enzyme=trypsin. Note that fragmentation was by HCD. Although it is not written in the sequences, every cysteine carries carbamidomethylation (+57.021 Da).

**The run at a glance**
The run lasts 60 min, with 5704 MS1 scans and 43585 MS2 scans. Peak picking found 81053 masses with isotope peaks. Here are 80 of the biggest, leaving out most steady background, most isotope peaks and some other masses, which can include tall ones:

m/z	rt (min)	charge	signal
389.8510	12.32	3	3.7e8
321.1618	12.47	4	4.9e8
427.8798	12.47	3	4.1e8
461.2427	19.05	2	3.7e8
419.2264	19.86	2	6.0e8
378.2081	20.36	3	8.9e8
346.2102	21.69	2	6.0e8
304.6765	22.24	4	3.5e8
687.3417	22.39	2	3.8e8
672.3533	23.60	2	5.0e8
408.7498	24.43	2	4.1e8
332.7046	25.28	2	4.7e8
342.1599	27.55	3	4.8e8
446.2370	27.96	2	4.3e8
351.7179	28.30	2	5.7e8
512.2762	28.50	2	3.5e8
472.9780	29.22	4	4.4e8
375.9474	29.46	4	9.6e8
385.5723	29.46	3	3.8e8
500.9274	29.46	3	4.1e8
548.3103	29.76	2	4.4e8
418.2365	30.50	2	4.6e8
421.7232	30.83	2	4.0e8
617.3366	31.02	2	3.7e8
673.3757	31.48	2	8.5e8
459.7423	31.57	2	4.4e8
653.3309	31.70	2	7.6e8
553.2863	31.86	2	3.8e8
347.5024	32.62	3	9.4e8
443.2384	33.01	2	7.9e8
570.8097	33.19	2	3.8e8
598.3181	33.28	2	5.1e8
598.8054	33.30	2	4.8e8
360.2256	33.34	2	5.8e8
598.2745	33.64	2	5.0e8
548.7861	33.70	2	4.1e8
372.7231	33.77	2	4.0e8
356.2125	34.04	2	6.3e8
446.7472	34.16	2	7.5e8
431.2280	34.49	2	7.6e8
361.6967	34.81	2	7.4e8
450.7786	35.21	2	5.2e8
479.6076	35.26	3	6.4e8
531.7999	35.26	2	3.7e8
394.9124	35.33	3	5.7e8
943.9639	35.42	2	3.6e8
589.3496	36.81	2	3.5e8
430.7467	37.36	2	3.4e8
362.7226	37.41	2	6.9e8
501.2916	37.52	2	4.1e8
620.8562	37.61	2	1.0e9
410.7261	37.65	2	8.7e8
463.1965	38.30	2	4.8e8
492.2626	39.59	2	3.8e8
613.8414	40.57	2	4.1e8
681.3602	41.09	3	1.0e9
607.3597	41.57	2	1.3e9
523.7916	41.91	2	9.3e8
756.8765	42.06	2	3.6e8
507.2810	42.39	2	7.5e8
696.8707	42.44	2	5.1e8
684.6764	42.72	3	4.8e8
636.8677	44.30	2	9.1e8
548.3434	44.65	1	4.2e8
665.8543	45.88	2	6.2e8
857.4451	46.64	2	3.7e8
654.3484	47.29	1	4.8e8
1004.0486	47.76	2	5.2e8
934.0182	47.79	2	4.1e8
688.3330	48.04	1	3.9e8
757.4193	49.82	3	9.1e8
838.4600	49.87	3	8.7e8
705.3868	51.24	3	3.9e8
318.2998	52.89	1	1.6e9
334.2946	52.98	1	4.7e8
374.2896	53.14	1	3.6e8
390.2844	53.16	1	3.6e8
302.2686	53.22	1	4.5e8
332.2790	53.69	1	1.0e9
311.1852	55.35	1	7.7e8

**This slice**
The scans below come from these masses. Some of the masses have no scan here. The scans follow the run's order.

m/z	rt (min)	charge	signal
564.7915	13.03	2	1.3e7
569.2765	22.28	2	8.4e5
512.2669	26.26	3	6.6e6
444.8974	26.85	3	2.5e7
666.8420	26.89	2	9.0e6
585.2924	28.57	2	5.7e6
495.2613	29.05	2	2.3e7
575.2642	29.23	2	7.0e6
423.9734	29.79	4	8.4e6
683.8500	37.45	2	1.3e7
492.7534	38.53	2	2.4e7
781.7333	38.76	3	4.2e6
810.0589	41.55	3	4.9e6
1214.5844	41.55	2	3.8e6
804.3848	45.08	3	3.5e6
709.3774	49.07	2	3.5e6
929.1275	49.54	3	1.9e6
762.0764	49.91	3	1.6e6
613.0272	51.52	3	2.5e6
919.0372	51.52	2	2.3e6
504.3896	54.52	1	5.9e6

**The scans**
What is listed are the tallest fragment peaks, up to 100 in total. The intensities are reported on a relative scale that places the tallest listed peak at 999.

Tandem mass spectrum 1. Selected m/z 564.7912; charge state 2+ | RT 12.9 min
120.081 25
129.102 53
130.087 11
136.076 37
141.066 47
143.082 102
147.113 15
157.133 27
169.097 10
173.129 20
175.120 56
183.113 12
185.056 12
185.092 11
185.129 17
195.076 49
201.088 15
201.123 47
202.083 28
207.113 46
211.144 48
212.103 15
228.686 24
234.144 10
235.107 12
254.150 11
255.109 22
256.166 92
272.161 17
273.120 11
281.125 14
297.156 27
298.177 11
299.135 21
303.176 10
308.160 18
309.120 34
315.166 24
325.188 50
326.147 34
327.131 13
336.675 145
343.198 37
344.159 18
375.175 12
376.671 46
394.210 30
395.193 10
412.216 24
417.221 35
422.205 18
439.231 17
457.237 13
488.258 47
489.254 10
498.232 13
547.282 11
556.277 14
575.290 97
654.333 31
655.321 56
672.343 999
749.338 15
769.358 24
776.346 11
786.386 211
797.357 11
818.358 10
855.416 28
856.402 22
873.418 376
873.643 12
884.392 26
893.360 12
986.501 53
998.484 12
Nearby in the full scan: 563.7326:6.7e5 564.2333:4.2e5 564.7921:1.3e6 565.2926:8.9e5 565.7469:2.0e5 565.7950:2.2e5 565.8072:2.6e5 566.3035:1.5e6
Peptide call: AALSNPSANQR
Conf.: firm, 99%
Fragment assignments: 175.12 [y1], 303.18 [y2], 417.22 [y3], 488.26 [y4], 575.29 [y5], 672.34 [y6], 336.68 [y6(2+)], 786.39 [y7], 873.42 [y8], 986.50 [y9], 143.08 [b2], 256.17 [b3], 343.20 [b4], 457.24 [b5], 654.33 [y6-H2O], 655.32 [y6-NH3], 769.36 [y7-NH3], 325.19 [b4-H2O], 439.23 [b5-H2O], 556.28 [parent-NH3(2+)], 157.13 [internal AL-CO], 173.13 [internal LS-CO], 183.11 [internal LS-H2O], 185.09 [internal PS], 185.13 [internal AL], 201.12 [internal LS], 202.08 [internal SN], 212.10 [internal NP], 254.15 [internal ALS-H2O], 255.11 [internal SAN-H2O], 272.16 [internal ALS], 273.12 [internal SAN], 281.13 [internal SNP-H2O], 297.16 [internal LSN-H2O], 299.14 [internal SNP], 315.17 [internal LSN], 498.23 [internal PSANQ]

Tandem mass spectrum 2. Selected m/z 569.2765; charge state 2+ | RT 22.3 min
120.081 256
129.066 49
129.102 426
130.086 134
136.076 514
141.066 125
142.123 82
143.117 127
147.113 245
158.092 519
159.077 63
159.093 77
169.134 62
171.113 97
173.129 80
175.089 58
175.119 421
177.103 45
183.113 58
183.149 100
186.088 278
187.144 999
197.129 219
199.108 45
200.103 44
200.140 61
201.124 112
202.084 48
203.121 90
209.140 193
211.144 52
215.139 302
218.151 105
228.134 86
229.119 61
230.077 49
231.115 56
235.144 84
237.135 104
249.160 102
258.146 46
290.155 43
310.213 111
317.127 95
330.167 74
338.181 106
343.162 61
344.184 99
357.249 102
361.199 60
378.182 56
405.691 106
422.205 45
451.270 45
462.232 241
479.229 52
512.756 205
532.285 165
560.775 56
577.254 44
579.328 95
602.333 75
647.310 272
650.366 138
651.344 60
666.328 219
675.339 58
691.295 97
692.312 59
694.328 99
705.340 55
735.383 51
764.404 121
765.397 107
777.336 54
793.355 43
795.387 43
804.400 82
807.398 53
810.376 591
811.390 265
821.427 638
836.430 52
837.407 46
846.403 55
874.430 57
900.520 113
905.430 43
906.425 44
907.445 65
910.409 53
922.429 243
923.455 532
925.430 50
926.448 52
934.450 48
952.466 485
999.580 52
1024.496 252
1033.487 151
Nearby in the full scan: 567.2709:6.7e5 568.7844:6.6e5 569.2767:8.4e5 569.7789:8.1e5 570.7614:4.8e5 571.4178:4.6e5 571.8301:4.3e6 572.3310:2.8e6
Peptide call: NAMGNAQIYR
Conf.: firm, 99%
Fragment assignments: 175.12 [y1], 338.18 [y2], 451.27 [y3], 579.33 [y4], 650.37 [y5], 764.40 [y6], 821.43 [y7], 952.47 [y8], 186.09 [b2], 317.13 [b3], 804.40 [y7-NH3], 158.09 [a2], 136.08 [imm. Y]

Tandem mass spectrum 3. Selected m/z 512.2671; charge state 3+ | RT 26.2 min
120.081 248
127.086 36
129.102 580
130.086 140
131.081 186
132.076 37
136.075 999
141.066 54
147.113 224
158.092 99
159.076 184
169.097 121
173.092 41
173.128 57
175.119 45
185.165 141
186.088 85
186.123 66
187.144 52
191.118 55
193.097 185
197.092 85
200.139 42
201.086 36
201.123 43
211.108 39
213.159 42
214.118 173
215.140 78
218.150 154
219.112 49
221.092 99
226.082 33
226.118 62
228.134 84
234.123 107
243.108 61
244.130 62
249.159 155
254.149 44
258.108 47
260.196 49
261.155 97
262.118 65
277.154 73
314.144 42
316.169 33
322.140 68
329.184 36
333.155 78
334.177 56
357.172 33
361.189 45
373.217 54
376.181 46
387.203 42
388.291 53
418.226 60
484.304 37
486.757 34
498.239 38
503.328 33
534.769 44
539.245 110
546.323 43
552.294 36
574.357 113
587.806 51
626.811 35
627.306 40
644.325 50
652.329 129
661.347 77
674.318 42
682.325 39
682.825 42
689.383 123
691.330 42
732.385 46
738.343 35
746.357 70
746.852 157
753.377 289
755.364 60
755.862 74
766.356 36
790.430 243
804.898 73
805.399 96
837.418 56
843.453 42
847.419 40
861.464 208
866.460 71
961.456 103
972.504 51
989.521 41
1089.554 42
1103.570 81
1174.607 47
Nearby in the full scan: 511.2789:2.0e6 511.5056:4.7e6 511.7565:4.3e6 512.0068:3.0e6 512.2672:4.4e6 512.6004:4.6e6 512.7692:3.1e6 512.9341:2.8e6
Peptide call: VNFANQATDADKLK
Conf.: firm, 99%
Fragment assignments: 147.11 [y1], 260.20 [y2], 388.29 [y3], 574.36 [y5], 689.38 [y6], 790.43 [y7], 861.46 [y8], 989.52 [y9], 1103.57 [y10], 552.29 [y10(2+)], 1174.61 [y11], 587.81 [y11(2+)], 661.35 [y12(2+)], 214.12 [b2], 361.19 [b3], 674.32 [b6], 129.10 [y1-H2O], 130.09 [y1-NH3], 387.20 [y7-NH3(2+)], 843.45 [y8-H2O], 972.50 [y9-NH3], 486.76 [y9-NH3(2+)], 652.33 [y12-H2O(2+)], 197.09 [b2-NH3], 186.12 [a2], 314.14 [internal ANQ], 333.16 [internal NFA], 120.08 [imm. F]

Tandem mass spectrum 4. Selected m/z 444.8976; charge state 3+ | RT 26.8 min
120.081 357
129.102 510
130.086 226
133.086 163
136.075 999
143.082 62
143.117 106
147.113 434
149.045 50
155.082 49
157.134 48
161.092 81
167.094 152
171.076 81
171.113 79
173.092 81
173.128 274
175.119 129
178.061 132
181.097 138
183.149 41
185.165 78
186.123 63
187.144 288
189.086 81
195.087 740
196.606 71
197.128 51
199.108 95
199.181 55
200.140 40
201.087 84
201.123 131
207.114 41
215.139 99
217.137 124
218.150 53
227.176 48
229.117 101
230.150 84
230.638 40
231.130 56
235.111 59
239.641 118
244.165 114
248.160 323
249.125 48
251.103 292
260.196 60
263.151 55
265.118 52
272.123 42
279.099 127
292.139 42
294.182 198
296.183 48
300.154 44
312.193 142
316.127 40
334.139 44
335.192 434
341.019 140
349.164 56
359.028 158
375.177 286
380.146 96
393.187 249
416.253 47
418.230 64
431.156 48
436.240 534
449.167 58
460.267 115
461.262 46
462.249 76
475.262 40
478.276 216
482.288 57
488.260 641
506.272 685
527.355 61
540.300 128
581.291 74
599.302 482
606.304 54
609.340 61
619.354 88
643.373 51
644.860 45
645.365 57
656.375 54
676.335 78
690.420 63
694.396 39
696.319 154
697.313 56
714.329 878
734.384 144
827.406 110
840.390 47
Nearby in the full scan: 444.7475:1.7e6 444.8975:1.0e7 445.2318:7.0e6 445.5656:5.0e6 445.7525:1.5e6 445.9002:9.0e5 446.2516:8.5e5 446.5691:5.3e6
Peptide call: GHPTLIDYTSTK
Conf.: firm, 99%
Fragment assignments: 147.11 [y1], 248.16 [y2], 335.19 [y3], 436.24 [y4], 599.30 [y5], 300.15 [y5(2+)], 714.33 [y6], 827.41 [y7], 195.09 [b2], 292.14 [b3], 393.19 [b4], 506.27 [b5], 619.35 [b6], 734.38 [b7], 129.10 [y1-H2O], 130.09 [y1-NH3], 230.15 [y2-H2O], 231.13 [y2-NH3], 418.23 [y4-H2O], 581.29 [y5-H2O], 696.32 [y6-H2O], 375.18 [b4-H2O], 488.26 [b5-H2O], 167.09 [a2], 478.28 [a5], 161.09 [internal TS-CO], 171.08 [internal TS-H2O], 171.11 [internal PT-CO], 181.10 [internal PT-H2O], 187.14 [internal TL-CO], 189.09 [internal TS], 197.13 [internal TL-H2O], 199.11 [internal PT], 199.18 [internal LI-CO], 201.12 [internal ID-CO], 215.14 [internal TL], 227.18 [internal LI], 229.12 [internal ID], 251.10 [internal DY-CO], 265.12 [internal YT], 279.10 [internal DY], 294.18 [internal PTL-H2O], 312.19 [internal PTL], 380.15 [internal DYT], 540.30 [internal PTLID], 136.08 [imm. Y]

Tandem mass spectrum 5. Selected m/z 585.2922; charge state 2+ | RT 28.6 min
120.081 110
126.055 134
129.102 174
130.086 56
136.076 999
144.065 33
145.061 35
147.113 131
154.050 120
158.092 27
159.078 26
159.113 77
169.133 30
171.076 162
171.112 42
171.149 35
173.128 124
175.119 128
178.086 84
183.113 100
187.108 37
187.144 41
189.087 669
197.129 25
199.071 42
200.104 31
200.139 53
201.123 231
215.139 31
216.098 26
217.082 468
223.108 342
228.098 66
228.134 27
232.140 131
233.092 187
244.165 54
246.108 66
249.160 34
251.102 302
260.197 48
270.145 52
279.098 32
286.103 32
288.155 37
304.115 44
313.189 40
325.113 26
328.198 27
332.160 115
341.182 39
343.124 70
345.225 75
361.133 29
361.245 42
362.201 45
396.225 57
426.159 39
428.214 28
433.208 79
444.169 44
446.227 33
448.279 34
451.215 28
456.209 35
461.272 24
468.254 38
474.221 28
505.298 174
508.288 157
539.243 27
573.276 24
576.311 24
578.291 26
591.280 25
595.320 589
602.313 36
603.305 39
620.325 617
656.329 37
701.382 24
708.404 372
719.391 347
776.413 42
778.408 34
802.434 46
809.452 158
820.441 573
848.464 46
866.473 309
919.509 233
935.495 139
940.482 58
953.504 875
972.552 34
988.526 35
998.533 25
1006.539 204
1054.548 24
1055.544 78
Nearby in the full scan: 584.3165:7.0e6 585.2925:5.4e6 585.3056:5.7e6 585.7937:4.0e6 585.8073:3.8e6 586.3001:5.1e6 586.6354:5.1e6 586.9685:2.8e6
Peptide call: SESGTLSYIGR
Conf.: firm, 99%
Fragment assignments: 175.12 [y1], 232.14 [y2], 345.23 [y3], 508.29 [y4], 595.32 [y5], 708.40 [y6], 809.45 [y7], 866.47 [y8], 953.50 [y9], 217.08 [b2], 304.12 [b3], 361.13 [b4], 158.09 [y1-NH3], 328.20 [y3-NH3], 578.29 [y5-NH3], 396.23 [y7-H2O(2+)], 848.46 [y8-H2O], 935.50 [y9-H2O], 468.25 [y9-H2O(2+)], 199.07 [b2-H2O], 286.10 [b3-H2O], 343.12 [b4-H2O], 444.17 [b5-H2O], 189.09 [a2], 145.06 [internal SG], 159.08 [internal GT], 171.11 [internal IG], 173.13 [internal LS-CO], 183.11 [internal LS-H2O], 187.14 [internal TL-CO], 197.13 [internal TL-H2O], 201.12 [internal LS], 215.14 [internal TL], 223.11 [internal SY-CO], 228.10 [internal SGT-H2O], 233.09 [internal SY-H2O], 246.11 [internal SGT], 251.10 [internal SY], 136.08 [imm. Y]

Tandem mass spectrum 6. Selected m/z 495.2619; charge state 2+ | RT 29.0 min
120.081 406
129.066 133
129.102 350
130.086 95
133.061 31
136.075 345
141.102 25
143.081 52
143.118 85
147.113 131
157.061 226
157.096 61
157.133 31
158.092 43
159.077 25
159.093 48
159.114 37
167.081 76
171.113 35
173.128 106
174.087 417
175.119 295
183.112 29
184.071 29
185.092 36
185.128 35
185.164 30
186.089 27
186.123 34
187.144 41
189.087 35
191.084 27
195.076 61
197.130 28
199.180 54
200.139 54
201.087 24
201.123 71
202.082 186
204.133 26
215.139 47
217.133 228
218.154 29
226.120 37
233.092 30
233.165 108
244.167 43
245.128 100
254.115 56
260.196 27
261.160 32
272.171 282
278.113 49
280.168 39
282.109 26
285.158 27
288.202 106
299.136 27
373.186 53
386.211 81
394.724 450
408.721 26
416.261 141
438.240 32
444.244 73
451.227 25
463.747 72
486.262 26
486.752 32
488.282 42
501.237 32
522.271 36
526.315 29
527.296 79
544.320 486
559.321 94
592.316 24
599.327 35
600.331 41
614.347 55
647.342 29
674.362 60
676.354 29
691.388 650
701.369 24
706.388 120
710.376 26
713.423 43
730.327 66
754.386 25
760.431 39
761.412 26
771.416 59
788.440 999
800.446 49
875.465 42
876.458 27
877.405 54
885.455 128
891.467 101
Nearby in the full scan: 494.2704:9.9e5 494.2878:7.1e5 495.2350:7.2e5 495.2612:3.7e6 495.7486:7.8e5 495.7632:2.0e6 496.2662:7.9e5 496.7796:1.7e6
Peptide call: NSPFQQLR
Conf.: firm, 99%
Fragment assignments: 175.12 [y1], 288.20 [y2], 416.26 [y3], 544.32 [y4], 691.39 [y5], 788.44 [y6], 394.72 [y6(2+)], 875.47 [y7], 438.24 [y7(2+)], 202.08 [b2], 299.14 [b3], 158.09 [y1-NH3], 527.30 [y4-NH3], 674.36 [y5-NH3], 771.42 [y6-NH3], 386.21 [y6-NH3(2+)], 184.07 [b2-H2O], 282.11 [b3-NH3], 174.09 [a2], 486.75 [parent-NH3(2+)], 157.10 [internal SP-CO], 167.08 [internal SP-H2O], 185.09 [internal SP], 217.13 [internal PF-CO], 245.13 [internal PF], 373.19 [internal PFQ], 120.08 [imm. F]

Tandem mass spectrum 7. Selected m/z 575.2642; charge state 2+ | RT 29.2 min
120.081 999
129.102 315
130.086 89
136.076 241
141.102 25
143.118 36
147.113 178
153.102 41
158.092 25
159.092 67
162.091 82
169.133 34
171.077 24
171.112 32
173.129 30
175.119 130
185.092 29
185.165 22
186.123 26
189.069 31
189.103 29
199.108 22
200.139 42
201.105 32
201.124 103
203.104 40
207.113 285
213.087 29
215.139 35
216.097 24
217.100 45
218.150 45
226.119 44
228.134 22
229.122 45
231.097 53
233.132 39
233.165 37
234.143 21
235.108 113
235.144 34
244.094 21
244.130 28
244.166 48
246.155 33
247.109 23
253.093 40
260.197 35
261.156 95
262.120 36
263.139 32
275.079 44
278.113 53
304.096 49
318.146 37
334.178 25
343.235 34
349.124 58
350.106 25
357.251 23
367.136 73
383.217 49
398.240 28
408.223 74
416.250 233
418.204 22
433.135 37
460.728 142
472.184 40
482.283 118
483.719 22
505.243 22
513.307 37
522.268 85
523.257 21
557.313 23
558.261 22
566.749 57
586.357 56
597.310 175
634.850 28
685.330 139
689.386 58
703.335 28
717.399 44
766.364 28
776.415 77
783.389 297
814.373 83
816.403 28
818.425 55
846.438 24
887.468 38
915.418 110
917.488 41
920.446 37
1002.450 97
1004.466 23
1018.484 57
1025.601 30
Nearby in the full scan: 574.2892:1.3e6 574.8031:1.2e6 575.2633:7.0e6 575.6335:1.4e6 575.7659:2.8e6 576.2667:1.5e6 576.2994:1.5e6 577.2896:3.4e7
Peptide call: FSTEYNFNK
Conf.: firm, 99%
Fragment assignments: 147.11 [y1], 261.16 [y2], 408.22 [y3], 522.27 [y4], 685.33 [y5], 814.37 [y6], 915.42 [y7], 1002.45 [y8], 235.11 [b2], 129.10 [y1-H2O], 130.09 [y1-NH3], 244.13 [y2-NH3], 505.24 [y4-NH3], 217.10 [b2-H2O], 318.15 [b3-H2O], 207.11 [a2], 566.75 [parent-NH3(2+)], 120.08 [imm. F], 136.08 [imm. Y]

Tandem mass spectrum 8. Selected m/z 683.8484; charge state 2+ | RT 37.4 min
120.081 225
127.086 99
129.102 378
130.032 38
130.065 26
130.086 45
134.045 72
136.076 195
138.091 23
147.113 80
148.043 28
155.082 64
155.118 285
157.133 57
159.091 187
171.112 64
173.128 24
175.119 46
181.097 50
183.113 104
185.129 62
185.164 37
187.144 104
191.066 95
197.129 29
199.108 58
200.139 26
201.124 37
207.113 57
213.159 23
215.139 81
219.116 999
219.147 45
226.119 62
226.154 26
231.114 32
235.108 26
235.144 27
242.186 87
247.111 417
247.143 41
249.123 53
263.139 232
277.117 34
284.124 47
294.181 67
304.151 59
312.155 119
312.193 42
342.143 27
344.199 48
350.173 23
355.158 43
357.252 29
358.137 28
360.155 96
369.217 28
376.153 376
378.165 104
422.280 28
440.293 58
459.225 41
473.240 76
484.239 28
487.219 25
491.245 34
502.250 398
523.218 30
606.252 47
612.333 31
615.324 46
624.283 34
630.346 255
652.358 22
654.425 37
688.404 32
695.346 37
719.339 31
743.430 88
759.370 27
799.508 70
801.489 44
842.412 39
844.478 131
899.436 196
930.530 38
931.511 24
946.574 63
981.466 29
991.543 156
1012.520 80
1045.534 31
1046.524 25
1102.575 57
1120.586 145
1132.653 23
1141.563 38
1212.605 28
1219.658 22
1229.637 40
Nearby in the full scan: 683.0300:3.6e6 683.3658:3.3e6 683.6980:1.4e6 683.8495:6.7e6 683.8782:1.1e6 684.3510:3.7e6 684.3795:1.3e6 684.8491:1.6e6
Peptide call: M(+15.99)VEFTIKPTIGD
Conf.: firm, 99%
Fragment assignments: 134.05 [y1], 191.07 [y2], 304.15 [y3], 502.25 [y5], 630.35 [y6], 743.43 [y7], 844.48 [y8], 991.54 [y9], 1120.59 [y10], 1219.66 [y11], 247.11 [b2], 376.15 [b3], 523.22 [b4], 484.24 [y5-H2O], 612.33 [y6-H2O], 1102.58 [y10-H2O], 183.11 [b2-CH4SO], 312.16 [b3-CH4SO], 459.23 [b4-CH4SO], 606.25 [b5-H2O], 719.34 [b6-H2O], 473.24 [b8-NH3(2+)], 1045.53 [b9-H2O], 1046.52 [b9-NH3], 219.12 [a2], 171.11 [internal IG], 181.10 [internal PT-H2O], 187.14 [internal TI-CO], 197.13 [internal TI-H2O], 199.11 [internal PT], 215.14 [internal TI], 226.15 [internal KP], 231.11 [internal FT-H2O], 242.19 [internal IK], 249.12 [internal FT], 277.12 [internal EF], 294.18 [internal PTI-H2O], 312.19 [internal PTI], 360.16 [internal EFT-H2O], 378.17 [internal EFT], 120.08 [imm. F]

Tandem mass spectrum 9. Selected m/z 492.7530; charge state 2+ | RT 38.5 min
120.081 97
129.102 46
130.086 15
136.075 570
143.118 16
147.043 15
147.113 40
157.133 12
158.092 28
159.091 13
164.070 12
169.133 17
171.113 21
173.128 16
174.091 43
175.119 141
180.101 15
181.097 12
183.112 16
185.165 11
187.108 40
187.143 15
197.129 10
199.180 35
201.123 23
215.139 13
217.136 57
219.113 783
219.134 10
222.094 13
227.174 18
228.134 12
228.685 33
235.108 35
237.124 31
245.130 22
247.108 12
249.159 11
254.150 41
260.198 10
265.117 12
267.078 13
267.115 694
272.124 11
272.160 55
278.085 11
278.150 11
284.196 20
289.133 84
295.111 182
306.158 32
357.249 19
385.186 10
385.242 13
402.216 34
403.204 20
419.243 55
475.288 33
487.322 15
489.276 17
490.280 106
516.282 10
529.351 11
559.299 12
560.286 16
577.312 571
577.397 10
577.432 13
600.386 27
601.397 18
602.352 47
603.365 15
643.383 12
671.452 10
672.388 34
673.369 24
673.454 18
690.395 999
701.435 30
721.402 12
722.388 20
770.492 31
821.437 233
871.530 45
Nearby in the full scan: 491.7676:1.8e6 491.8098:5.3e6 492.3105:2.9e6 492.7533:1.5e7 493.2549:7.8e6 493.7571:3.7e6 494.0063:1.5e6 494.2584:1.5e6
Peptide call: YMLSAIMR
Conf.: firm, 99%
Fragment assignments: 175.12 [y1], 306.16 [y2], 419.24 [y3], 490.28 [y4], 577.31 [y5], 690.40 [y6], 821.44 [y7], 295.11 [b2], 158.09 [y1-NH3], 289.13 [y2-NH3], 402.22 [y3-NH3], 559.30 [y5-H2O], 560.29 [y5-NH3], 672.39 [y6-H2O], 673.37 [y6-NH3], 267.12 [a2], 173.13 [internal LS-CO], 183.11 [internal LS-H2O], 201.12 [internal LS], 217.14 [internal ML-CO], 245.13 [internal ML], 254.15 [internal LSA-H2O], 272.16 [internal LSA], 385.24 [internal LSAI], 403.20 [internal MLSA], 136.08 [imm. Y]

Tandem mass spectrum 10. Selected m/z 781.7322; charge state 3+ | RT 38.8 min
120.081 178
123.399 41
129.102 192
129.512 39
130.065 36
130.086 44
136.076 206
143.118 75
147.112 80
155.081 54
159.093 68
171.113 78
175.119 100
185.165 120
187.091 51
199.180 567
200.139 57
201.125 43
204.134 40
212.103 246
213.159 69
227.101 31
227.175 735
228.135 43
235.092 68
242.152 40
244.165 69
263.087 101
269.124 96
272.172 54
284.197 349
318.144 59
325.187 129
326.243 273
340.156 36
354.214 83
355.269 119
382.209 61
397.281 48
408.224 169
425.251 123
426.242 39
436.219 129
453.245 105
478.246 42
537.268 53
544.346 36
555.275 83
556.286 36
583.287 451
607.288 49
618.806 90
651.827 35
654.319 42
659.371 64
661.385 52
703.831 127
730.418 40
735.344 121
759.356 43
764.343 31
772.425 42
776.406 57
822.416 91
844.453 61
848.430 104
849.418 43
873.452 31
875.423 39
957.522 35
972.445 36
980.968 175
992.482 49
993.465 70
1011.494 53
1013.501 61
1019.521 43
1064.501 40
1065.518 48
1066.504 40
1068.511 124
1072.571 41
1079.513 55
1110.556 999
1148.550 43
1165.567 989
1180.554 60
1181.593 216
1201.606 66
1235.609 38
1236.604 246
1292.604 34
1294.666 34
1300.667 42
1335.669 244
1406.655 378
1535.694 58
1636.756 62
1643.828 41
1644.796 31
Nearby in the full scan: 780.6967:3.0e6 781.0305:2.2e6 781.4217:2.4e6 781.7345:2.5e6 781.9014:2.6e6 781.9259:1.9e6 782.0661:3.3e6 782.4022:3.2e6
Peptide call: LLGVPNLTEPETSTDDFNKPR
Conf.: firm, 99%
Fragment assignments: 175.12 [y1], 272.17 [y2], 661.39 [y5], 776.41 [y6], 992.48 [y8], 1079.51 [y9], 1180.55 [y10], 1406.66 [y12], 703.83 [y12(2+)], 1535.69 [y13], 1636.76 [y14], 875.42 [y15(2+)], 980.97 [y17(2+)], 227.18 [b2], 284.20 [b3], 972.45 [y17-NH3(2+)], 199.18 [a2], 325.19 [internal PNL], 555.28 [internal PNLTE], 120.08 [imm. F]

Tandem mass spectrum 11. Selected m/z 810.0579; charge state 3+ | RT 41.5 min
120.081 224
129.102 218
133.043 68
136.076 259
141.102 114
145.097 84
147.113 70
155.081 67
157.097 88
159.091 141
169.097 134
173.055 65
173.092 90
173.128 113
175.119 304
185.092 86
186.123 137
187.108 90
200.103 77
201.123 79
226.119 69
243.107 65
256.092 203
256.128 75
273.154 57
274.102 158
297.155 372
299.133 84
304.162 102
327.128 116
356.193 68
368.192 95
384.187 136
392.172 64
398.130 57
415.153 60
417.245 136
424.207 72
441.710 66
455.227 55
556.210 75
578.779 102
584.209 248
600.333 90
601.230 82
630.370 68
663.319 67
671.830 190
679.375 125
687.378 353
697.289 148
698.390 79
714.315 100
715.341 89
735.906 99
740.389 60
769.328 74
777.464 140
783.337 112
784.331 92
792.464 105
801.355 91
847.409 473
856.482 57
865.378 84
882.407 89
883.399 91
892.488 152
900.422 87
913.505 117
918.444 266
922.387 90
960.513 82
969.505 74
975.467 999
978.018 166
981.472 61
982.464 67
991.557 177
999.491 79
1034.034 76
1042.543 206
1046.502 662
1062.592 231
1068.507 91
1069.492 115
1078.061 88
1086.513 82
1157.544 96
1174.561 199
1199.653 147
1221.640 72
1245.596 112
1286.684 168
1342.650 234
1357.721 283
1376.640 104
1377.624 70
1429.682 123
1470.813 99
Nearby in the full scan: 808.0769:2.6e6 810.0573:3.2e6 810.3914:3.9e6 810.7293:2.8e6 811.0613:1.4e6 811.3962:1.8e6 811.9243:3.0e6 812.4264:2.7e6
Peptide call: QDGNWISVVSPAQAGACGNVLER
Conf.: firm, 99%
Fragment assignments: 175.12 [y1], 304.16 [y2], 417.25 [y3], 687.38 [y6], 847.41 [y7], 424.21 [y7(2+)], 918.44 [y8], 975.47 [y9], 1046.50 [y10], 1174.56 [y11], 1245.60 [y12], 1342.65 [y13], 671.83 [y13(2+)], 1429.68 [y14], 715.34 [y14(2+)], 415.15 [b4], 601.23 [b5], 714.32 [b6], 801.36 [b7], 900.42 [b8], 999.49 [b9], 1086.51 [b10], 1157.54 [y11-NH3], 578.78 [y11-H2O(2+)], 663.32 [y13-NH3(2+)], 398.13 [b4-NH3], 584.21 [b5-NH3], 697.29 [b6-NH3], 783.34 [b7-H2O], 784.33 [b7-NH3], 882.41 [b8-H2O], 883.40 [b8-NH3], 981.47 [b9-H2O], 982.46 [b9-NH3], 1068.51 [b10-H2O], 1069.49 [b10-NH3], 141.10 [internal PA-CO], 157.10 [internal SP-CO], 169.10 [internal PA], 173.06 [internal DG], 173.13 [internal IS-CO], 185.09 [internal SP], 187.11 [internal SV], 200.10 [internal AQ], 201.12 [internal IS], 256.13 [internal SPA], 297.16 [internal PAQ], 368.19 [internal PAQA], 384.19 [internal SPAQ], 133.04 [imm. C(cam)], 159.09 [imm. W]

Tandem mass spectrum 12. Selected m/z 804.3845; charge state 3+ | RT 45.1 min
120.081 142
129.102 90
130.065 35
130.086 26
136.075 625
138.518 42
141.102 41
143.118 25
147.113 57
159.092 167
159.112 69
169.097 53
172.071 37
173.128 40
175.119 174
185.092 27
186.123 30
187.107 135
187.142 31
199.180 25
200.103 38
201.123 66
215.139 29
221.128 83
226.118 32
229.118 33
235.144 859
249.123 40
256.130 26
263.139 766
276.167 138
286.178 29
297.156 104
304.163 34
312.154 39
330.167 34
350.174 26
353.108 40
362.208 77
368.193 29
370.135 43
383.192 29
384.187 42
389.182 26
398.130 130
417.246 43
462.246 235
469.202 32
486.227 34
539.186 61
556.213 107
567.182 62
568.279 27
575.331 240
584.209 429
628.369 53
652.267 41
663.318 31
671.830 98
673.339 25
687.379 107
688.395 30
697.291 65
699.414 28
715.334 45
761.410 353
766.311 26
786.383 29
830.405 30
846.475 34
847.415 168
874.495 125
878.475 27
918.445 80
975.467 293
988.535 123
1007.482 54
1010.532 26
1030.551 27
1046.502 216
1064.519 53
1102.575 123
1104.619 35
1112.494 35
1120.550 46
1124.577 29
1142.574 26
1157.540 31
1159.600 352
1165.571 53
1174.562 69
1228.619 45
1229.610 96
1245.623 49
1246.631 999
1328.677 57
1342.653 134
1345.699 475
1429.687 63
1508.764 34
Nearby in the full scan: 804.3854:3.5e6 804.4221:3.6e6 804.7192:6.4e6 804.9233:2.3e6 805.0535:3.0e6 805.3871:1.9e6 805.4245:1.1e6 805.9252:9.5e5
Compared with scan 11, this peptide measures about 17.02 Da lighter. Recurring here: scan 11's y7, y8, y9, y10, y11, y13, y13(2+) and y14. Shifted by that mass: that scan's b4 to 398.13, b5 to 584.21, b6 to 697.29.
Peptide call: (-17.03)-QDGNWISVVSPAQAGACGNVLER
Conf.: firm, 99%
Fragment assignments: 175.12 [y1], 304.16 [y2], 417.25 [y3], 687.38 [y6], 847.42 [y7], 918.45 [y8], 975.47 [y9], 1046.50 [y10], 1174.56 [y11], 1342.65 [y13], 671.83 [y13(2+)], 1429.69 [y14], 398.13 [b4], 584.21 [b5], 697.29 [b6], 1157.54 [y11-NH3], 663.32 [y13-NH3(2+)], 567.18 [b5-NH3], 766.31 [b7-H2O], 370.14 [a4], 556.21 [a5], 200.10 [internal AGA], 256.13 [internal SPA], 286.18 [internal SVV], 297.16 [internal PAQ], 368.19 [internal PAQA], 384.19 [internal SPAQ], 159.09 [imm. W]

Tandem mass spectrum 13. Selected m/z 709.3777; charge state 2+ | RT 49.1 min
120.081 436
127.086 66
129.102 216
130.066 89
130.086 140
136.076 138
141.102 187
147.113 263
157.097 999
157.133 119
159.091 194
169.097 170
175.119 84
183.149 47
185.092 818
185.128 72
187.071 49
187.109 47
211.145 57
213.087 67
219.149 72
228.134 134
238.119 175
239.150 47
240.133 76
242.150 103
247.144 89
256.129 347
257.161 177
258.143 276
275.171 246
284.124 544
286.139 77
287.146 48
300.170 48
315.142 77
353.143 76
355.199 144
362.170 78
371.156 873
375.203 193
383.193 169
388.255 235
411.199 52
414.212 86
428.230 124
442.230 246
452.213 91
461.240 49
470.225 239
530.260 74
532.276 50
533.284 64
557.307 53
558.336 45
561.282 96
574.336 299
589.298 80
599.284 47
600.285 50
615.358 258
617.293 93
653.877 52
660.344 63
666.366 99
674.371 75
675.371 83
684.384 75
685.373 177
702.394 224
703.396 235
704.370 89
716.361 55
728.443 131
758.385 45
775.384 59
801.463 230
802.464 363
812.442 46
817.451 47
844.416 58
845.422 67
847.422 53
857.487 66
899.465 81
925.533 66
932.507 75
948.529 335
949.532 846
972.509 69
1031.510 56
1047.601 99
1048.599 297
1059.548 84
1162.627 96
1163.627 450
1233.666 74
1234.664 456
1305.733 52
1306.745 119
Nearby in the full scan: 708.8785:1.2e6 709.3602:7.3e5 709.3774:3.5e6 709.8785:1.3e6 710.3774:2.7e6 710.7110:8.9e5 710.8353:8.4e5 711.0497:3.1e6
Peptide call: SPADVFVQWLQK
Conf.: firm, 99%
Fragment assignments: 147.11 [y1], 275.17 [y2], 388.26 [y3], 574.34 [y4], 702.39 [y5], 801.46 [y6], 948.53 [y7], 1047.60 [y8], 1162.63 [y9], 1233.67 [y10], 185.09 [b2], 256.13 [b3], 371.16 [b4], 470.23 [b5], 617.29 [b6], 716.36 [b7], 844.42 [b8], 129.10 [y1-H2O], 130.09 [y1-NH3], 257.16 [y2-H2O], 258.14 [y2-NH3], 557.31 [y4-NH3], 685.37 [y5-NH3], 238.12 [b3-H2O], 353.14 [b4-H2O], 452.21 [b5-H2O], 599.28 [b6-H2O], 157.10 [a2], 228.13 [a3], 442.23 [a5], 589.30 [a6], 141.10 [internal PA-CO], 169.10 [internal PA], 187.07 [internal AD], 219.15 [internal VF-CO], 242.15 [internal LQ], 247.14 [internal VF], 284.12 [internal PAD], 286.14 [internal ADV], 300.17 [internal WL], 362.17 [internal DVF], 375.20 [internal FVQ], 383.19 [internal PADV], 414.21 [internal VQW], 428.23 [internal QWL], 461.24 [internal DVFV], 530.26 [internal PADVF], 561.28 [internal FVQW], 120.08 [imm. F], 159.09 [imm. W]

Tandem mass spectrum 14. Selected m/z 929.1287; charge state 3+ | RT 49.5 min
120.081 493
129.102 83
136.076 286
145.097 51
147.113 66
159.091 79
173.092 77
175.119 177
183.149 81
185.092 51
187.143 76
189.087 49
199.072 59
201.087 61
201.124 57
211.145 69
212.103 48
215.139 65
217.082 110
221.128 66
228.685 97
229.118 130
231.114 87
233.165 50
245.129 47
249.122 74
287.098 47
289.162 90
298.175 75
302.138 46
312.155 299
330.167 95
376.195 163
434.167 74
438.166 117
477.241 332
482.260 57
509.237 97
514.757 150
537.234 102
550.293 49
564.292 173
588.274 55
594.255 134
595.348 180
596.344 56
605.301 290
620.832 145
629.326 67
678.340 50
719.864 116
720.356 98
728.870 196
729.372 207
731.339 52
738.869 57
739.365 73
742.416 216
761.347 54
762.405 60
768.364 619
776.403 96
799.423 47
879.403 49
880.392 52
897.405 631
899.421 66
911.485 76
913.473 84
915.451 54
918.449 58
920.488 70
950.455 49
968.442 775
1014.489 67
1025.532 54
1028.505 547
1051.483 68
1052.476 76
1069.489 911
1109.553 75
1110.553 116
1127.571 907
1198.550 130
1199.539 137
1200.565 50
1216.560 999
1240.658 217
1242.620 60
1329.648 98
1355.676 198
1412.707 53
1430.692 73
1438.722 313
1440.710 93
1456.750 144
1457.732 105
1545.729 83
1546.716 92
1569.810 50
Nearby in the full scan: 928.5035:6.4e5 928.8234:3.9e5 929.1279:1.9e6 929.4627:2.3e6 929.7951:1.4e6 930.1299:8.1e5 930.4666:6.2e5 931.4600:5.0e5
Peptide call: LPSPSLFGNDVIDTLFTAEYQTSNR
Conf.: good, 95%
Fragment assignments: 175.12 [y1], 289.16 [y2], 376.20 [y3], 477.24 [y4], 605.30 [y5], 768.36 [y6], 897.41 [y7], 968.44 [y8], 1069.49 [y9], 1216.56 [y10], 1329.65 [y11], 1430.69 [y12], 1545.73 [y13], 211.15 [b2], 298.18 [b3], 482.26 [b5], 595.35 [b6], 742.42 [b7], 913.47 [b9], 1028.51 [b10], 1127.57 [b11], 1240.66 [b12], 1355.68 [b13], 1569.81 [b15], 588.27 [y5-NH3], 879.40 [y7-H2O], 1051.48 [y9-H2O], 1052.48 [y9-NH3], 1198.55 [y10-H2O], 1199.54 [y10-NH3], 1109.55 [b11-H2O], 1110.55 [b11-NH3], 1438.72 [b14-H2O], 183.15 [a2], 145.10 [internal TA-CO], 173.09 [internal TA], 185.09 [internal PS], 187.14 [internal TL-CO], 189.09 [internal TS], 199.07 [internal DT-H2O], 201.09 [internal AE], 201.12 [internal SL], 215.14 [internal TL], 217.08 [internal DT], 221.13 [internal FT-CO], 229.12 [internal ID], 231.11 [internal FT-H2O], 249.12 [internal FT], 287.10 [internal GND], 312.16 [internal IDT-H2O], 330.17 [internal IDT], 434.17 [internal FGND], 629.33 [internal PSPSLF], 120.08 [imm. F], 136.08 [imm. Y]

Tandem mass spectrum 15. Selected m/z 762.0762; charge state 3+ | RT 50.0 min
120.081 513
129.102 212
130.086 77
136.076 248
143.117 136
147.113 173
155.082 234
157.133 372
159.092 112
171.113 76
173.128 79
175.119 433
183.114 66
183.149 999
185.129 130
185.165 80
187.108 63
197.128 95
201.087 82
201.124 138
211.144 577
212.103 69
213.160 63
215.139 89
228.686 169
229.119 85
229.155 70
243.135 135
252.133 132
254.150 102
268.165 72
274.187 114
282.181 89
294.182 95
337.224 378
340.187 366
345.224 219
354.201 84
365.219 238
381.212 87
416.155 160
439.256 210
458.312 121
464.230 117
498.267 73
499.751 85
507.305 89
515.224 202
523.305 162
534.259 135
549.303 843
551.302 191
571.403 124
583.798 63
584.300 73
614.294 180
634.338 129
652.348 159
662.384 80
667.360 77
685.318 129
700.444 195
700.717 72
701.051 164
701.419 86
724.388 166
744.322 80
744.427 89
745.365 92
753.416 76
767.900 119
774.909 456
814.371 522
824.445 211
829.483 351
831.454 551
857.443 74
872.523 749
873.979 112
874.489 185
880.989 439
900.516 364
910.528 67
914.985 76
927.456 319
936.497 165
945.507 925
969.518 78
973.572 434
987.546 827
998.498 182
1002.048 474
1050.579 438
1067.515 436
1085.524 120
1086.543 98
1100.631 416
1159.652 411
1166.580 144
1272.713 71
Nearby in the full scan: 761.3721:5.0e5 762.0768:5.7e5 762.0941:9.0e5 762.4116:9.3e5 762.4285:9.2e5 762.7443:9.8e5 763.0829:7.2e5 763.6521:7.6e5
Peptide call: DYHVVAEIASVLSAEELLAVR
Conf.: firm, 99%
Fragment assignments: 175.12 [y1], 274.19 [y2], 345.22 [y3], 458.31 [y4], 700.44 [y6], 829.48 [y7], 900.52 [y8], 987.55 [y9], 1100.63 [y10], 416.16 [b3], 515.22 [b4], 614.29 [b5], 814.37 [b7], 927.46 [b8], 464.23 [b8(2+)], 998.50 [b9], 499.75 [b9(2+)], 1085.52 [b10], 1067.52 [b10-H2O], 534.26 [b10-H2O(2+)], 1166.58 [b11-H2O], 583.80 [b11-H2O(2+)], 136.08 [imm. Y], 584.30 [b11-H2O(2+) iso1]

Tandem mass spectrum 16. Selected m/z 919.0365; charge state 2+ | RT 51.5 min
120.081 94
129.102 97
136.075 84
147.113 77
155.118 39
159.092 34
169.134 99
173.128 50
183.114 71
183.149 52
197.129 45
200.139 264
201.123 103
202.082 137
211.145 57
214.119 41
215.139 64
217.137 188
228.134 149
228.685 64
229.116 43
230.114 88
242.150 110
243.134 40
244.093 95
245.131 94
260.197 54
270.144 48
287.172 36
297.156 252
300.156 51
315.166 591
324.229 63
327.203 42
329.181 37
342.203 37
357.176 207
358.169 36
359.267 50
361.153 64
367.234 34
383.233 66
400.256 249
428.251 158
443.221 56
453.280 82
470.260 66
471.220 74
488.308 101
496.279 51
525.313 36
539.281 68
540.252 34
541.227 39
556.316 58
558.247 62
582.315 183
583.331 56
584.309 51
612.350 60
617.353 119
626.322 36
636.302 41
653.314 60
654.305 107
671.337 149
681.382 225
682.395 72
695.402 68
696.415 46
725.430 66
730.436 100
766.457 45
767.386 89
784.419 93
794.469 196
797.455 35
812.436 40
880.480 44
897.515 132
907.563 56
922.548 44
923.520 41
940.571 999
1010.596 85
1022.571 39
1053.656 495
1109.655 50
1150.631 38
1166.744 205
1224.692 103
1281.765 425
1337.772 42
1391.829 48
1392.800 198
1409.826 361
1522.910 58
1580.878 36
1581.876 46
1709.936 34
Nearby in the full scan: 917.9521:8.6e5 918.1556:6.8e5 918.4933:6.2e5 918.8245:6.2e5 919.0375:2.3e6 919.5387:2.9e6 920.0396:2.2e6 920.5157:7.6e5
Peptide call: ISNIQDILPLLEEVLK
Conf.: firm, 99%
Fragment assignments: 147.11 [y1], 260.20 [y2], 359.27 [y3], 488.31 [y4], 617.35 [y5], 730.44 [y6], 940.57 [y8], 1053.66 [y9], 1166.74 [y10], 1281.77 [y11], 1409.83 [y12], 1522.91 [y13], 201.12 [b2], 315.17 [b3], 428.25 [b4], 671.34 [b6], 784.42 [b7], 129.10 [y1-H2O], 1392.80 [y12-NH3], 696.42 [y12-H2O(2+)], 183.11 [b2-H2O], 297.16 [b3-H2O], 539.28 [b5-NH3], 654.31 [b6-NH3], 880.48 [b8-NH3], 173.13 [a2], 287.17 [a3], 400.26 [a4], 183.15 [internal LP-CO], 200.14 [internal NI-CO], 202.08 [internal SN], 211.15 [internal LP], 215.14 [internal LE-CO], 228.13 [internal NI], 242.15 [internal IQ], 243.13 [internal LE], 244.09 [internal QD], 324.23 [internal ILP], 342.20 [internal DIL], 357.18 [internal IQD], 470.26 [internal IQDI], 471.22 [internal NIQD], 582.32 [internal PLLEE], 681.38 [internal PLLEEV]

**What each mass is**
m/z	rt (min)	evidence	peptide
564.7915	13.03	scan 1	AALSNPSANQR
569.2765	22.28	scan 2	NAMGNAQIYR
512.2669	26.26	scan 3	VNFANQATDADKLK
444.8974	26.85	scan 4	GHPTLIDYTSTK
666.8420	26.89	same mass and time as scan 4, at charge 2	GHPTLIDYTSTK
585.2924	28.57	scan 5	SESGTLSYIGR
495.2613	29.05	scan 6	NSPFQQLR
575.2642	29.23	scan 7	FSTEYNFNK
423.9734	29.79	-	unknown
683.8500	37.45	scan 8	M(+15.99)VEFTIKPTIGD
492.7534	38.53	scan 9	YMLSAIMR
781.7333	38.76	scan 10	LLGVPNLTEPETSTDDFNKPR
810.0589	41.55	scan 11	QDGNWISVVSPAQAGACGNVLER
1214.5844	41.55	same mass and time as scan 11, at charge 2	QDGNWISVVSPAQAGACGNVLER
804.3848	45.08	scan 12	(-17.03)-QDGNWISVVSPAQAGACGNVLER
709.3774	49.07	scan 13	SPADVFVQWLQK
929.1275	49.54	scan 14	LPSPSLFGNDVIDTLFTAEYQTSNR
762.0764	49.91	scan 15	DYHVVAEIASVLSAEELLAVR
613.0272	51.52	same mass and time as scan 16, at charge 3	ISNIQDILPLLEEVLK
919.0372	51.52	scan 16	ISNIQDILPLLEEVLK
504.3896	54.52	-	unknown